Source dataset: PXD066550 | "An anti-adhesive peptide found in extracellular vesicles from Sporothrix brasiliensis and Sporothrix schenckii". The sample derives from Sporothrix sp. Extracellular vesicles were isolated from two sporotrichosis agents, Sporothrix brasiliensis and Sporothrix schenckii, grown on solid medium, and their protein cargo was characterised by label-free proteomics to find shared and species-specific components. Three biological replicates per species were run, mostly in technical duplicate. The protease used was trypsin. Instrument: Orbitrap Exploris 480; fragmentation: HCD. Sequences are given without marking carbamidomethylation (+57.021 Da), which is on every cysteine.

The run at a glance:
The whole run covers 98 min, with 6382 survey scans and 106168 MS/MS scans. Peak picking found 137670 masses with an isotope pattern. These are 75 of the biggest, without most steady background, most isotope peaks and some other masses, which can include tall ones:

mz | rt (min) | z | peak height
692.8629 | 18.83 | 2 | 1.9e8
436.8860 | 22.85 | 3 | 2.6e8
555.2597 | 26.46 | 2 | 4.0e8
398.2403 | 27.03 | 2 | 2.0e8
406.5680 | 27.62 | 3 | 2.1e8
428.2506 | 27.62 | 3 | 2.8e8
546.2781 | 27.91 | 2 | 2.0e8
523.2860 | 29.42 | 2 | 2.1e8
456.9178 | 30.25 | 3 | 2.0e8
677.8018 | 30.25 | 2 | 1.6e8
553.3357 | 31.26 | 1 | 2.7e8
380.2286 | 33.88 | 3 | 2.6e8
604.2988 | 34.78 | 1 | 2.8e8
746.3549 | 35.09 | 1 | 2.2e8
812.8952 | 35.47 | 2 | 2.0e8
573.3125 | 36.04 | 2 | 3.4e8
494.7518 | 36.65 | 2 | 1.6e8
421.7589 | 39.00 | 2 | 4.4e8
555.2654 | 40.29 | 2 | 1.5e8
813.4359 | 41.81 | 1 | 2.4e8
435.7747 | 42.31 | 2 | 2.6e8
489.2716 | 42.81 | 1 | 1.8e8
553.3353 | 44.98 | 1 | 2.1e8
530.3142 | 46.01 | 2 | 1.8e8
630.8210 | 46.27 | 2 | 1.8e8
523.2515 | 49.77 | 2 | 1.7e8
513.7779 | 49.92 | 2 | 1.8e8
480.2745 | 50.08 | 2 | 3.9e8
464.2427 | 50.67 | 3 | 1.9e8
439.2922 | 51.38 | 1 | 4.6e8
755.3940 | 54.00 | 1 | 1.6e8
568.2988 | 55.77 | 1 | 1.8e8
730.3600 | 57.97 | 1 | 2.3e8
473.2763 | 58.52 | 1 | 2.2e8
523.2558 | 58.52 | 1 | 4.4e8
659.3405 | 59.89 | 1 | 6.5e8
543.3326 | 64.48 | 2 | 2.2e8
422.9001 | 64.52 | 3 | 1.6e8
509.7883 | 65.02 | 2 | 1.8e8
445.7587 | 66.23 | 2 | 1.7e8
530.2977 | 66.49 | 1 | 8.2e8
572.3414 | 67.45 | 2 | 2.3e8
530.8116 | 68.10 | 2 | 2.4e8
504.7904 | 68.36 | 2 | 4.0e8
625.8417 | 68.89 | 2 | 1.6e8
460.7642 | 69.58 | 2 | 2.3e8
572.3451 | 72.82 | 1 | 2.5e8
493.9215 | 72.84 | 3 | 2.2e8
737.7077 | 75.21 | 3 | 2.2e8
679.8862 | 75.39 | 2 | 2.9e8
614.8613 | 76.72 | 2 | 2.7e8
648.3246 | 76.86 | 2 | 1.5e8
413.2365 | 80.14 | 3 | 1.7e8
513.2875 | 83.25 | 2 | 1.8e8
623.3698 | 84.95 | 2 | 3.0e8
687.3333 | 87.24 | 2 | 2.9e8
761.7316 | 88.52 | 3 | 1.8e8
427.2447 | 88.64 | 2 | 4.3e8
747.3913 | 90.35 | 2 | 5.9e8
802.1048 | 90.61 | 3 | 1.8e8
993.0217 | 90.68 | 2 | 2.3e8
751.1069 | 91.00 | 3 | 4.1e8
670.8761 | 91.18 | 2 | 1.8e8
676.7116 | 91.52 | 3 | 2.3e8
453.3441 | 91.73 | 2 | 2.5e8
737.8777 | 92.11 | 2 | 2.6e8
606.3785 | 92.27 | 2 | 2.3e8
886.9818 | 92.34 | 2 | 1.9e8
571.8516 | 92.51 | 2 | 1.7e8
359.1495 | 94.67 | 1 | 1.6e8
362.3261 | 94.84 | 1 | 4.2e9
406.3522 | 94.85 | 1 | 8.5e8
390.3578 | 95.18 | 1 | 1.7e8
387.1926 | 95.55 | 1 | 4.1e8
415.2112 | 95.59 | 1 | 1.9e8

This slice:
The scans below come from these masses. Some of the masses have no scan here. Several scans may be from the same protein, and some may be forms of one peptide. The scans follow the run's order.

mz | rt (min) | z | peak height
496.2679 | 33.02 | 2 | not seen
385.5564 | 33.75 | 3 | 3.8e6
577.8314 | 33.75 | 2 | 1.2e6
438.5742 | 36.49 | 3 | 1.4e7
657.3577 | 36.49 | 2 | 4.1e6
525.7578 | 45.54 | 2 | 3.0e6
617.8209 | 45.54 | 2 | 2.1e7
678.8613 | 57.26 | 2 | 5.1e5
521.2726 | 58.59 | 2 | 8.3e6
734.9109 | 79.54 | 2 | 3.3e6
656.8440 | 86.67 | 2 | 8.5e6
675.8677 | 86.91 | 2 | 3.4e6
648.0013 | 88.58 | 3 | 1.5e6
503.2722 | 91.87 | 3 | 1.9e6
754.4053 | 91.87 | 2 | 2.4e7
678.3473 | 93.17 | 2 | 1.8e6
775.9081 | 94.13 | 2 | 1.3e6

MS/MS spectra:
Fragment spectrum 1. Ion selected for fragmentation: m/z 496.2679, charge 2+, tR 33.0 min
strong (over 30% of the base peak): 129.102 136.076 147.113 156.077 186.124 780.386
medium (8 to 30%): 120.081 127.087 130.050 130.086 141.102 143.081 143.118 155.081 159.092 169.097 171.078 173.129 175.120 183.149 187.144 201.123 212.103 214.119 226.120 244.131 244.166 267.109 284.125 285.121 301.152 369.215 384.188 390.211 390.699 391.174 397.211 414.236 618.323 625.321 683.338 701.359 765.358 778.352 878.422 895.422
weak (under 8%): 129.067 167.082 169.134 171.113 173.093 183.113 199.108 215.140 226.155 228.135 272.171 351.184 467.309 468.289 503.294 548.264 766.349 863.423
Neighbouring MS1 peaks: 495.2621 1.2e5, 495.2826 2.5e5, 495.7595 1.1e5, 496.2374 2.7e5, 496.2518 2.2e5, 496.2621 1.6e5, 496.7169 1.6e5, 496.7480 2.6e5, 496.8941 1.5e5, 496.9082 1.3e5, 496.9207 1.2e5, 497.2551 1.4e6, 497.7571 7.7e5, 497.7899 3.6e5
Fragment annotation: -
Top candidate: unidentified

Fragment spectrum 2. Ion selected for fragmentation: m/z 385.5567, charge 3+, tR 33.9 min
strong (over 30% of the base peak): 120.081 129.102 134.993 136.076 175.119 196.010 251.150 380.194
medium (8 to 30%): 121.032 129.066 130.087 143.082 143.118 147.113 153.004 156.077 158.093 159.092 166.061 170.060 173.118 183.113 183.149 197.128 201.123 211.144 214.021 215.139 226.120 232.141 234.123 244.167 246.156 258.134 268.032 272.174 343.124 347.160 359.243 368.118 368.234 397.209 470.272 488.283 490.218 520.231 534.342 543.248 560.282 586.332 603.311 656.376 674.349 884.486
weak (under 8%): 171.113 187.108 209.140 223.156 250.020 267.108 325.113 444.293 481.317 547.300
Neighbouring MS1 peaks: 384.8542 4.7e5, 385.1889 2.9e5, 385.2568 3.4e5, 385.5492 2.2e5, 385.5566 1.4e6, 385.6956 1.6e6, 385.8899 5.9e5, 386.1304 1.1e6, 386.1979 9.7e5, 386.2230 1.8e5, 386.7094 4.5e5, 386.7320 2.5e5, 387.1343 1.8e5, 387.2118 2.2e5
Fragment annotation:
175.119	y1
246.156	y2
359.243	y3
488.283	y4
603.311	y5
884.486	y8
158.093	y1-17
143.082	b2
674.349	y6
368.234	b4
534.342	b6-18
397.209	int PLAD
470.272	y4-18
481.317	b5
Top candidate: AAKPLADELAR
Reliability: 99%
Lower-ranked matches: none
Source protein: Pumilio y domain member 6 (puf6, A0ABP0B9Y0, Sporothrix eucalyptigena)

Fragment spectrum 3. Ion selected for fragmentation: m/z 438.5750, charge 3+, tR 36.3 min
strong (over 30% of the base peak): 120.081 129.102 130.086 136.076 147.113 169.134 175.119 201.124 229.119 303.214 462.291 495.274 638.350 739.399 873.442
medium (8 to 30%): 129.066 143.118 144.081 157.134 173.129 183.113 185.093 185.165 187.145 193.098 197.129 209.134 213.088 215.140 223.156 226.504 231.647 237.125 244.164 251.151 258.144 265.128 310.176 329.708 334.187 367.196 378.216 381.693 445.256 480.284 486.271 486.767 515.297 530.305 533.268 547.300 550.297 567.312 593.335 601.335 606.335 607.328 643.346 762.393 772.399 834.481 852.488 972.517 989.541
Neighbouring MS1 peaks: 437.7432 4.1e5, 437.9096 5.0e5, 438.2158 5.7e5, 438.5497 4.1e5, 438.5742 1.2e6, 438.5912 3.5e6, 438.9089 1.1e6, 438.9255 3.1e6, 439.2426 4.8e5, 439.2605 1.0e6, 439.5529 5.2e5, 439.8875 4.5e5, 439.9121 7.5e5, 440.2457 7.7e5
Fragment annotation:
303.214	y2
201.124	a2
175.119	y1
873.442	y7
229.119	b2
515.297	y4
772.399	y6
643.346	y5
486.767	y8^2+
972.517	y8
Top candidate: LDLVTEQPDKR
Reliability: 99%
Lower-ranked matches: none
Source protein: GTP-binding protein of the rab/ypt (YPT52, A0ABP0DQ83, Sporothrix epigloea)

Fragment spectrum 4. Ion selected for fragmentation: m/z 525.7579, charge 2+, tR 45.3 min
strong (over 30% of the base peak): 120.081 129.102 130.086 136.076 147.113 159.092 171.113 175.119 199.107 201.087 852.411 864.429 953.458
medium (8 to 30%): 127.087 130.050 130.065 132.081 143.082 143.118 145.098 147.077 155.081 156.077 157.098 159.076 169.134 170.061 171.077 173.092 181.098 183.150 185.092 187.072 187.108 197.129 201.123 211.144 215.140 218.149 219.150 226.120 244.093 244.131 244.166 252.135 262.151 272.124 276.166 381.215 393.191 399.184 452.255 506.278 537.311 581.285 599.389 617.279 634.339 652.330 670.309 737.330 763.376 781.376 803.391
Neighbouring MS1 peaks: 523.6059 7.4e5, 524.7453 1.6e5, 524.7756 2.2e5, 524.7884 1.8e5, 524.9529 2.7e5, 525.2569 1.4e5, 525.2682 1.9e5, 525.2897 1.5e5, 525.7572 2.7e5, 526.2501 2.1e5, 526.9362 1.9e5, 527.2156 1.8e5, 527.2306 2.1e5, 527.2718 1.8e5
Fragment annotation:
129.102	y1-18
171.113	a2
136.076	Y immonium
147.113	y1
852.411	y8
953.458	y9
199.107	b2
130.086	y1-17
201.087	int AE
218.149	y2
181.098	b2-18
155.081	int TA-18
173.092	int TA
763.376	y7-18
272.124	int AEA
452.255	y4
381.215	y3
652.330	y6
201.123	y2-17
781.376	y7
252.135	b3-18
670.309	b7
399.184	b4
145.098	int TA-28
581.285	y5
Top candidate: PTAEAEAYAK
Reliability: 99%
Lower-ranked matches: none
Source protein: GTP-binding protein of the rab/ypt (YPT52, A0ABP0DQ83, Sporothrix epigloea)

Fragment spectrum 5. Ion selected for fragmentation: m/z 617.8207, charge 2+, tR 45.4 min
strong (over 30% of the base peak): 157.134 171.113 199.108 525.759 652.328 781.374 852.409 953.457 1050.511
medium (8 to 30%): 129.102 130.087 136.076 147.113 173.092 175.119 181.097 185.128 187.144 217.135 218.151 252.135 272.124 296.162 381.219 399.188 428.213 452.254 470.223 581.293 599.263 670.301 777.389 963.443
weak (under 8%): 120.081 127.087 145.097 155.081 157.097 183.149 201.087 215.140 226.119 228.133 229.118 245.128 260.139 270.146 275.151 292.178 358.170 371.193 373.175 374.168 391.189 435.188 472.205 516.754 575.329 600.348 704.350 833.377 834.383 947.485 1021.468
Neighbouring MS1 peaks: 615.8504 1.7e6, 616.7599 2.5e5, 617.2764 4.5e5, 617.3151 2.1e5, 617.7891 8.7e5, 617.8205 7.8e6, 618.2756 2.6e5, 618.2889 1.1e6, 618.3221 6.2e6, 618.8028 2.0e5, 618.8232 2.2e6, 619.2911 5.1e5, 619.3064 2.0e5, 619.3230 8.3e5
Relative to scan 4, this peptide measures about 184.13 Da heavier. The two peak together, so the shorter may have broken off the longer in the ion source. Shared peaks include that scan's y1, y2, y4, y5, y6, y7, y8 and y9.
Fragment annotation:
157.134	a2
525.759	y10^2+
852.409	y8
953.457	y9
171.113	int PT-28
1050.511	y10
199.108	int PT
781.374	y7
652.328	y6
129.102	y1-18
147.113	y1
218.151	y2
252.135	int PTA-18
181.097	int PT-18
185.128	b2
136.076	Y immonium
452.254	y4
599.263	int PTAEAE
399.188	int PTAE
130.087	y1-17
581.293	y5
272.124	int AEA
470.223	int PTAEA
173.092	int TA
155.081	int TA-18
270.146	int PTA
201.087	int AE
516.754	y10-18^2+
435.188	int AEAY
145.097	int TA-28
391.189	y7^2+
Top candidate: AIPTAEAEAYAK
Reliability: 99%
Lower-ranked matches: none
Source protein: GTP-binding protein of the rab/ypt (YPT52, A0ABP0DQ83, Sporothrix epigloea)

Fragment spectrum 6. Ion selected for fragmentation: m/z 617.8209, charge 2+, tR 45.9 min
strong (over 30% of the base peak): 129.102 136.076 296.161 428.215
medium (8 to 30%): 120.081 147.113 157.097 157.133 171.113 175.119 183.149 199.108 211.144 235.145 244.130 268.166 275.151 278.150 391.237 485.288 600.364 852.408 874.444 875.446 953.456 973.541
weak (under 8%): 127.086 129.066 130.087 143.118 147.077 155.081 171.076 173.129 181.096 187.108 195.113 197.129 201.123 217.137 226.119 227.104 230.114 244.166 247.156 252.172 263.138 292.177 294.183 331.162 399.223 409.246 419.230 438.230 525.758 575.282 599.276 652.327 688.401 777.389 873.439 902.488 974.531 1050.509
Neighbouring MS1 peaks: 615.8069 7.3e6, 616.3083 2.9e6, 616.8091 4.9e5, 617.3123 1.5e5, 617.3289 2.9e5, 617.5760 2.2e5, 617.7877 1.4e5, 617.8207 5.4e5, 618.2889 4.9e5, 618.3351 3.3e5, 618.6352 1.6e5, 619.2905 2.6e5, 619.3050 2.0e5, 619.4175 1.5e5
Same precursor as scan 5. Recurring here: scan 5's y1, y6, y8, y9, y10 and y10^2+.
Fragment annotation:
129.102	y1-18
136.076	Y immonium
147.113	y1
157.133	a2
953.456	y9
852.408	y8
525.758	y10^2+
130.087	y1-17
1050.509	y10
201.123	y2-17
652.327	y6
Top candidate: AIPTAEAEAYAK
Reliability: 90%
Lower-ranked matches: none
Source protein: GTP-binding protein of the rab/ypt (YPT52, A0ABP0DQ83, Sporothrix epigloea)

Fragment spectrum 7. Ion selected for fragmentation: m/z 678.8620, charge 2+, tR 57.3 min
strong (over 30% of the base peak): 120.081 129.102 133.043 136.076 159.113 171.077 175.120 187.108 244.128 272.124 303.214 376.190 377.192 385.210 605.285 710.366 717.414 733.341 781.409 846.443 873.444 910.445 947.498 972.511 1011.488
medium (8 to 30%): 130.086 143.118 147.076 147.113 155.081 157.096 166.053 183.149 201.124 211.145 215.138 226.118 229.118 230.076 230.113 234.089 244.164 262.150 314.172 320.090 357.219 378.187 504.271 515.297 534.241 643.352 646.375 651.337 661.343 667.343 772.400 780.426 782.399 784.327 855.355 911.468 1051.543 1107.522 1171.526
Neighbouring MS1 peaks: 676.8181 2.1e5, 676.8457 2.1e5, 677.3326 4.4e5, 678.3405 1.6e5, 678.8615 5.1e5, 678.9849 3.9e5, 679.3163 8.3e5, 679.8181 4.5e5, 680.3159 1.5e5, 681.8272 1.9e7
Relative to scan 3, this peptide measures about 43.01 Da heavier. Shared peaks include scan 3's y1, y2, y4, y5, y6, y7 and y8. Shifted by that mass: that scan's b2 to 272.124.
Fragment annotation:
873.444	y7
175.120	y1
129.102	a1
303.214	y2
972.511	y8
272.124	b2
385.210	b3
244.128	a2
357.219	a3
772.400	y6
157.096	b1
515.297	y4
643.352	y5
378.187	y6-17^2+
Top candidate: (carb)-LDLVTEQPDKR
Reliability: 85%
Lower-ranked matches: none
Source protein: GTP-binding protein of the rab/ypt (YPT52, A0ABP0DQ83, Sporothrix epigloea)

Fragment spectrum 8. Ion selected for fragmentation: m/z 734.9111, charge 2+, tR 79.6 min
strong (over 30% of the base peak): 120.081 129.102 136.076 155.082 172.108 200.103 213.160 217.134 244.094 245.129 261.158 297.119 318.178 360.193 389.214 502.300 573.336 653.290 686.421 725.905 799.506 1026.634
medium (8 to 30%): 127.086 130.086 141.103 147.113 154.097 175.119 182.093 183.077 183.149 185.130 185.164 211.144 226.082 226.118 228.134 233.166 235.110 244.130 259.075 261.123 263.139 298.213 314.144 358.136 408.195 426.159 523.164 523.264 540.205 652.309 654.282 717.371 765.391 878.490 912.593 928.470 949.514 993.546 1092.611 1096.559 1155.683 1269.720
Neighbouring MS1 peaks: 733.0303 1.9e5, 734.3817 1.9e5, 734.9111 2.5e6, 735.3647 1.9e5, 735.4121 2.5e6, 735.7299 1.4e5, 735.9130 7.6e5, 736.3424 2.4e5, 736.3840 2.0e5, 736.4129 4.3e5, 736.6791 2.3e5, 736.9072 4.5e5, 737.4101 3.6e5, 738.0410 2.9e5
Fragment annotation:
799.506	y8
686.421	y7
129.102	y1-18
573.336	y6
389.214	y4
653.290	b6-17
297.119	b3-17
318.178	y3
172.108	a2
725.905	precursor-18^2+
244.094	int NE
1026.634	y10
502.300	y5
200.103	b2
261.158	y2
912.593	y9
147.113	y1
1269.720	y12
540.205	b5-17
244.130	y2-17
183.077	b2-17
182.093	b2-18
652.309	b6-18
426.159	b4-17
358.136	int NEN
765.391	b7-18
949.514	b9-18
1155.683	y11
185.130	int IA
298.213	int IIA
226.082	int NE-18
130.086	y1-17
228.134	int NI
314.144	b3
Top candidate: QANENIIIALAGNK
Reliability: 99%
Lower-ranked matches: none
Source protein: GTP-binding protein of the rab/ypt (YPT52, A0ABP0DQ83, Sporothrix epigloea)

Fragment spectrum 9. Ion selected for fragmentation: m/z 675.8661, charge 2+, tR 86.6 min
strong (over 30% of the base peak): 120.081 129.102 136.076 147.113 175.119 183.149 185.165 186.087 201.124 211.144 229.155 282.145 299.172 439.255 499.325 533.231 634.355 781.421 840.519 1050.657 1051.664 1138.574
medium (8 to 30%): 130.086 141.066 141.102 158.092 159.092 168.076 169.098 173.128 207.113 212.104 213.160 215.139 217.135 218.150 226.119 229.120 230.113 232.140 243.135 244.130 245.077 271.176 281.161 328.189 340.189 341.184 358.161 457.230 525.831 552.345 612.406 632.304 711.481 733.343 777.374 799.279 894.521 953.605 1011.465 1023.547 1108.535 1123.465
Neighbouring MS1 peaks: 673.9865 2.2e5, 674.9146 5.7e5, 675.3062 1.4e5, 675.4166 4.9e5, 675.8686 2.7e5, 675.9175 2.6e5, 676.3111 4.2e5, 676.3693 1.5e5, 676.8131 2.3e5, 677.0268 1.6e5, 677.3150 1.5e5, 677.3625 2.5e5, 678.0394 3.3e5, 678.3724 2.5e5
Fragment annotation:
120.081	F immonium
185.165	a2
781.421	y7
1138.574	y10
634.355	y6
175.119	y1
232.140	y2
158.092	y1-17
213.160	b2
457.230	b4
358.161	int DEL
1023.547	y9
328.189	b3
Top candidate: LVDELFSITTGR
Reliability: 99%
Lower-ranked matches: none
Source protein: Pumilio y domain member 6 (puf6, A0ABP0B9Y0, Sporothrix eucalyptigena)

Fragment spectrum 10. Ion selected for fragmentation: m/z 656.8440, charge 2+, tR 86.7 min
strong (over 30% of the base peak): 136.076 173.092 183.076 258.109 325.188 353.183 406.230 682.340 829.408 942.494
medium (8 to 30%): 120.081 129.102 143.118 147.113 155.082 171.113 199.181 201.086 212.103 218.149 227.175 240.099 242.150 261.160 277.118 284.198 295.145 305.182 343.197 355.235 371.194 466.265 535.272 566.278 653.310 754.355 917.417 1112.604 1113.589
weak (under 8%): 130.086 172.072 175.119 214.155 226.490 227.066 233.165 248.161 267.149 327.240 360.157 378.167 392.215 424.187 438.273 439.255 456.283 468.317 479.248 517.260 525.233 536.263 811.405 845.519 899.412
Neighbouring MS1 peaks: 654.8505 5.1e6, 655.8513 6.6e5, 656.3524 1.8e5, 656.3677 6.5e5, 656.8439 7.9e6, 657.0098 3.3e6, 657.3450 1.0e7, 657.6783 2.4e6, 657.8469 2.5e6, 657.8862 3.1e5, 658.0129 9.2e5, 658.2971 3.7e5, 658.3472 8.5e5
Fragment annotation:
829.408	y7
942.494	y8
682.340	y6
183.076	b2-18
258.109	b3
173.092	a2
353.183	b4-18
406.230	y4
535.272	y5
143.118	int GL-28
120.081	F immonium
242.150	int AGL
305.182	y3
343.197	a4
147.113	y1
1112.604	y10
129.102	y1-18
201.086	b2
371.194	b4
466.265	b5-18
240.099	b3-18
218.149	y2
171.113	int GL
277.118	int FE
295.145	int FF
261.160	int LF
284.198	int GLL
130.086	y1-17
811.405	y7-18
233.165	int LF-28
360.157	int FET-18
267.149	int FF-28
517.260	y5-18
424.187	int FFE
378.167	int FET
525.233	int FFET
Top candidate: EAGLLFFETSAK
Reliability: 99%
Lower-ranked matches: none
Source protein: GTP-binding protein of the rab/ypt (YPT52, A0ABP0DQ83, Sporothrix epigloea)
Further peaks fit a co-eluting peptide: LLQLAGIEDVYTSSSGSTK (3+), giving b2 227.175, y2 248.161, b3 355.235, y4 392.215, b4 468.317, y5 479.248, y6 566.278, y7 653.310, y8 754.355, y9 917.417

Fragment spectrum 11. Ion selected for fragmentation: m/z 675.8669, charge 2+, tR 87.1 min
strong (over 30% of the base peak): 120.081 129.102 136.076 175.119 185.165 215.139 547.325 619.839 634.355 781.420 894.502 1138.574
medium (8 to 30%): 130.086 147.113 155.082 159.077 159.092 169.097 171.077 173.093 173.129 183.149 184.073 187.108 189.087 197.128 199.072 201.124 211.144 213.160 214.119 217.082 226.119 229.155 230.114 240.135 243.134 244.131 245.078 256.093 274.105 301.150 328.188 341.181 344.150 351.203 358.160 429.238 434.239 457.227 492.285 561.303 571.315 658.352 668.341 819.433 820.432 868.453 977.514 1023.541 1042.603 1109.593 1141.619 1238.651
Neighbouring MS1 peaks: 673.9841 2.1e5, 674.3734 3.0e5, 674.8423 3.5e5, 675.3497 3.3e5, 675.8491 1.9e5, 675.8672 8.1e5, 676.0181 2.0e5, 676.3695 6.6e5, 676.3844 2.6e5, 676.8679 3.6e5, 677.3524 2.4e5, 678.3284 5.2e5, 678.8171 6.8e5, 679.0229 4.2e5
Same precursor as scan 9. Recurring here: scan 9's b2, b3, b4, y1, y6, y7, y9 and y10.
Fragment annotation:
781.420	y7
1138.574	y10
185.165	a2
120.081	F immonium
634.355	y6
894.502	y8
547.325	y5
175.119	y1
215.139	int IT
213.160	b2
245.078	int DE
434.239	y4
358.160	int DEL
328.188	b3
1023.541	y9
457.227	b4
201.124	int SI
243.134	int EL
197.128	int IT-18
429.238	a4
173.129	int SI-28
159.077	int TG
217.082	int DE-28
Top candidate: LVDELFSITTGR
Reliability: 99%
Lower-ranked matches: none
Source protein: Pumilio y domain member 6 (puf6, A0ABP0B9Y0, Sporothrix eucalyptigena)

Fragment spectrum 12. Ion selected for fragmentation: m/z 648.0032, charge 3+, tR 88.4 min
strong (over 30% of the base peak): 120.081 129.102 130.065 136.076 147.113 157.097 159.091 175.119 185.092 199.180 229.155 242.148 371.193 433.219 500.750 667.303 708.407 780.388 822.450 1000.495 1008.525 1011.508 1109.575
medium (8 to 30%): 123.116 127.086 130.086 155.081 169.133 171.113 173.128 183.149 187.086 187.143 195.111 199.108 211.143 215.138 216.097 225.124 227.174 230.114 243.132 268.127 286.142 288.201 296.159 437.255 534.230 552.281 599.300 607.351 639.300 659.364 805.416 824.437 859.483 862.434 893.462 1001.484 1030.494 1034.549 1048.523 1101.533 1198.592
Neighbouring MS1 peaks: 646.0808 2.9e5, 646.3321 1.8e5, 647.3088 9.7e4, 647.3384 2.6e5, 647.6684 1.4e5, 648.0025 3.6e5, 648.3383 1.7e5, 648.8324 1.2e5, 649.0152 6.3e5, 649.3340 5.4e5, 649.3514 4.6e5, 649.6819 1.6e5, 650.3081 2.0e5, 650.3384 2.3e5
Fragment annotation:
159.091	W immonium
780.388	y6
136.076	Y immonium
175.119	y1
667.303	y5
199.180	a2
1048.523	b9
552.281	y4
437.255	y3
862.434	b8
227.174	b2
893.462	y7
268.127	y4-17^2+
1030.494	b9-18
Top candidate: LINHPEASWILDDVYR selected as M+1
Reliability: 99%
Lower-ranked matches: none
Source protein: Pumilio y domain member 6 (puf6, A0ABP0B9Y0, Sporothrix eucalyptigena)

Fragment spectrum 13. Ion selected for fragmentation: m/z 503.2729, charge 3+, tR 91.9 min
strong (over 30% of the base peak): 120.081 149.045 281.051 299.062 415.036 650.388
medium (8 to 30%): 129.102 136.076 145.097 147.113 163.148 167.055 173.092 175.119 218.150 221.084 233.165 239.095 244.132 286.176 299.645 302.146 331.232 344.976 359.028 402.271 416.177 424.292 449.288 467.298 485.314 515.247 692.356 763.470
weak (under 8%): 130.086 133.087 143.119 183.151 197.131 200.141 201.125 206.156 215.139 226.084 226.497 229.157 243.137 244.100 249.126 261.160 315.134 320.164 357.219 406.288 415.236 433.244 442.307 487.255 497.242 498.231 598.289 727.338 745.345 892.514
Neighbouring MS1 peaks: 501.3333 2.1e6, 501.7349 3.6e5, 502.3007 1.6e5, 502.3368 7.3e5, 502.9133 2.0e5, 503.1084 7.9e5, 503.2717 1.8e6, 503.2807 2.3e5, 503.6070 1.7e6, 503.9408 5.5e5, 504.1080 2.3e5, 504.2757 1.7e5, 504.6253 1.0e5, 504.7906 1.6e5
Fragment annotation:
120.081	F immonium
650.388	y6
218.150	y2
129.102	y1-18
173.092	b2
145.097	a2
485.314	y5-18
147.113	y1
763.470	y7
416.177	b4
402.271	y4
331.232	y3
515.247	b5
286.176	int TAI
892.514	y8
130.086	y1-17
598.289	b6-18
200.141	y2-18
497.242	b5-18
201.125	y2-17
745.345	b7
433.244	int LFTA
Top candidate: TAENVTELFTAIAK
Reliability: 99%
Lower-ranked matches: none
Source protein: a variant or close relative of GTP-binding protein of the rab/ypt (YPT52, A0ABP0DQ83, Sporothrix epigloea)

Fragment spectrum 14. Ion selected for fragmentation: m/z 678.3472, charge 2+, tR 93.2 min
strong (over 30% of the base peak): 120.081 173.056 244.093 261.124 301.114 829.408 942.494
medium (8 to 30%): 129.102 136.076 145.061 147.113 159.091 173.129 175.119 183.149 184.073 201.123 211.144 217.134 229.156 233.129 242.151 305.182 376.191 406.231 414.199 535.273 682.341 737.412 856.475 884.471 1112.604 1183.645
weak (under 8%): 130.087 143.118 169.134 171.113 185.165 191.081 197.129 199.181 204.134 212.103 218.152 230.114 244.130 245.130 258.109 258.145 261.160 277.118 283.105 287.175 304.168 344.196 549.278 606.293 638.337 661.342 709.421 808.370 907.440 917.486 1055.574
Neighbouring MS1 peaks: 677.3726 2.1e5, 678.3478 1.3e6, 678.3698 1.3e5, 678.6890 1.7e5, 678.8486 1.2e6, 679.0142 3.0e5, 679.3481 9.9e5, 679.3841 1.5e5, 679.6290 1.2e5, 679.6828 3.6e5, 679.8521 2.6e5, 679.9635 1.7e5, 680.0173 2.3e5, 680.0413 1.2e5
Relative to scan 10, the neutral mass is about 43.01 Da heavier. The peaks in common include that scan's y2, y3, y4, y5, y6, y7, y8 and y10. Shifted by that mass: that scan's b2 to 244.093, b3 to 301.114, b4 to 414.199.
Fragment annotation:
301.114	b3
120.081	F immonium
173.056	b1
829.408	y7
244.093	b2
942.494	y8
414.199	b4
682.341	y6
129.102	y1-18
145.061	a1
406.231	y4
147.113	y1
305.182	y3
535.273	y5
1183.645	y11
201.123	y2-17
242.151	int AGL
1112.604	y10
283.105	b3-18
130.087	y1-17
143.118	int GL-28
218.152	y2
287.175	y3-18
261.160	int LF
277.118	int FE
1055.574	y9
171.113	int GL
Top candidate: (carb)-EAGLLFFETSAK
Reliability: 90%
Lower-ranked matches: none
Source protein: GTP-binding protein of the rab/ypt (YPT52, A0ABP0DQ83, Sporothrix epigloea)

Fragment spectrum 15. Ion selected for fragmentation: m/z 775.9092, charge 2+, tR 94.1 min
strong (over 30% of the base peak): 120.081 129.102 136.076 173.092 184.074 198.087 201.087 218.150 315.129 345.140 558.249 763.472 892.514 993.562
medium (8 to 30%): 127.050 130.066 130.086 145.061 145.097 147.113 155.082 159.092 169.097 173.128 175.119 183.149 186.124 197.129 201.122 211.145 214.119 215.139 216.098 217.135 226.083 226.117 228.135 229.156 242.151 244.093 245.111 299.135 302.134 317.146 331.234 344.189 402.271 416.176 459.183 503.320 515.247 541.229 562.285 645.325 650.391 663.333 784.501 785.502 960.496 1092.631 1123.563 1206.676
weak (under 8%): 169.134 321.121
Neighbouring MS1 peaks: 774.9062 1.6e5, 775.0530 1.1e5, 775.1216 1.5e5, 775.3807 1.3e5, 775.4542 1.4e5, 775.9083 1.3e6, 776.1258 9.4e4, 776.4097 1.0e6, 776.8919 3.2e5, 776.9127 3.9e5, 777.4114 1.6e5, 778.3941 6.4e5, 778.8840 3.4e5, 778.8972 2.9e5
Relative to scan 13, this peptide measures about 43.01 Da heavier. Recurring here: scan 13's y1, y2, y3, y4, y6, y7 and y8. Moved by the same mass: scan 13's b2 to 216.098, b4 to 459.183, b5 to 558.249.
Fragment annotation:
993.562	y9
198.087	b2-18
173.092	int TA
120.081	F immonium
315.129	int AEN
218.150	y2
201.087	int AE
345.140	b3
129.102	y1-18
558.249	b5
892.514	y8
763.472	y7
147.113	y1
650.391	y6
503.320	y5
459.183	b4
244.093	int EN
1092.631	y10
1206.676	y11
145.097	int TA-28
402.271	y4
331.234	y3
145.061	b1
216.098	b2
186.124	int NV-28
201.122	y2-17
226.083	int EN-18
130.086	y1-17
155.082	int TA-18
214.119	int NV
317.146	a3
541.229	b5-17
Top candidate: (carb)-TAENVTELFTAIAK
Reliability: 90%
Lower-ranked matches: none
Source protein: a variant or close relative of GTP-binding protein of the rab/ypt (YPT52, A0ABP0DQ83, Sporothrix epigloea)

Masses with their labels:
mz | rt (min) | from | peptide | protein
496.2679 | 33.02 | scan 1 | unknown | -
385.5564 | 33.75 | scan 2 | AAKPLADELAR | puf6
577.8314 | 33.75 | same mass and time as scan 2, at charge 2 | AAKPLADELAR | puf6
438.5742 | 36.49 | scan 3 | LDLVTEQPDKR | YPT52
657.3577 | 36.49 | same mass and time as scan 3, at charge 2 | LDLVTEQPDKR | YPT52
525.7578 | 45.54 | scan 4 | PTAEAEAYAK | YPT52
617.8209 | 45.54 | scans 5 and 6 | AIPTAEAEAYAK | YPT52
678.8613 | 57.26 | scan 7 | (carb)-LDLVTEQPDKR | YPT52
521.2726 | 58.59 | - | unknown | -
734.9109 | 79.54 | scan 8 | QANENIIIALAGNK | YPT52
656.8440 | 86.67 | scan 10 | EAGLLFFETSAK | YPT52
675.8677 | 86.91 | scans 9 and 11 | LVDELFSITTGR | puf6
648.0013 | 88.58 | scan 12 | LINHPEASWILDDVYR selected as M+1 | puf6
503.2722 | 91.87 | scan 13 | TAENVTELFTAIAK | a variant or close relative of YPT52
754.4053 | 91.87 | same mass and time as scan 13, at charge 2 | TAENVTELFTAIAK | a variant or close relative of YPT52
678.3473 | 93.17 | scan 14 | (carb)-EAGLLFFETSAK | YPT52
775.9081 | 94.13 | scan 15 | (carb)-TAENVTELFTAIAK | a variant or close relative of YPT52

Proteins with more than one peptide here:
- Scans 2, 9, 11 and 12: 3 peptides of Pumilio y domain member 6 (puf6, A0ABP0B9Y0, Sporothrix eucalyptigena). These scans cover residues 73-83, 105-116 and 192-207 of its 709 residues.
- Scans 3, 4, 5, 6, 7, 8, 10, 13, 14 and 15: 6 peptides of GTP-binding protein of the rab/ypt (YPT52, A0ABP0DQ83, Sporothrix epigloea) or of its close relatives.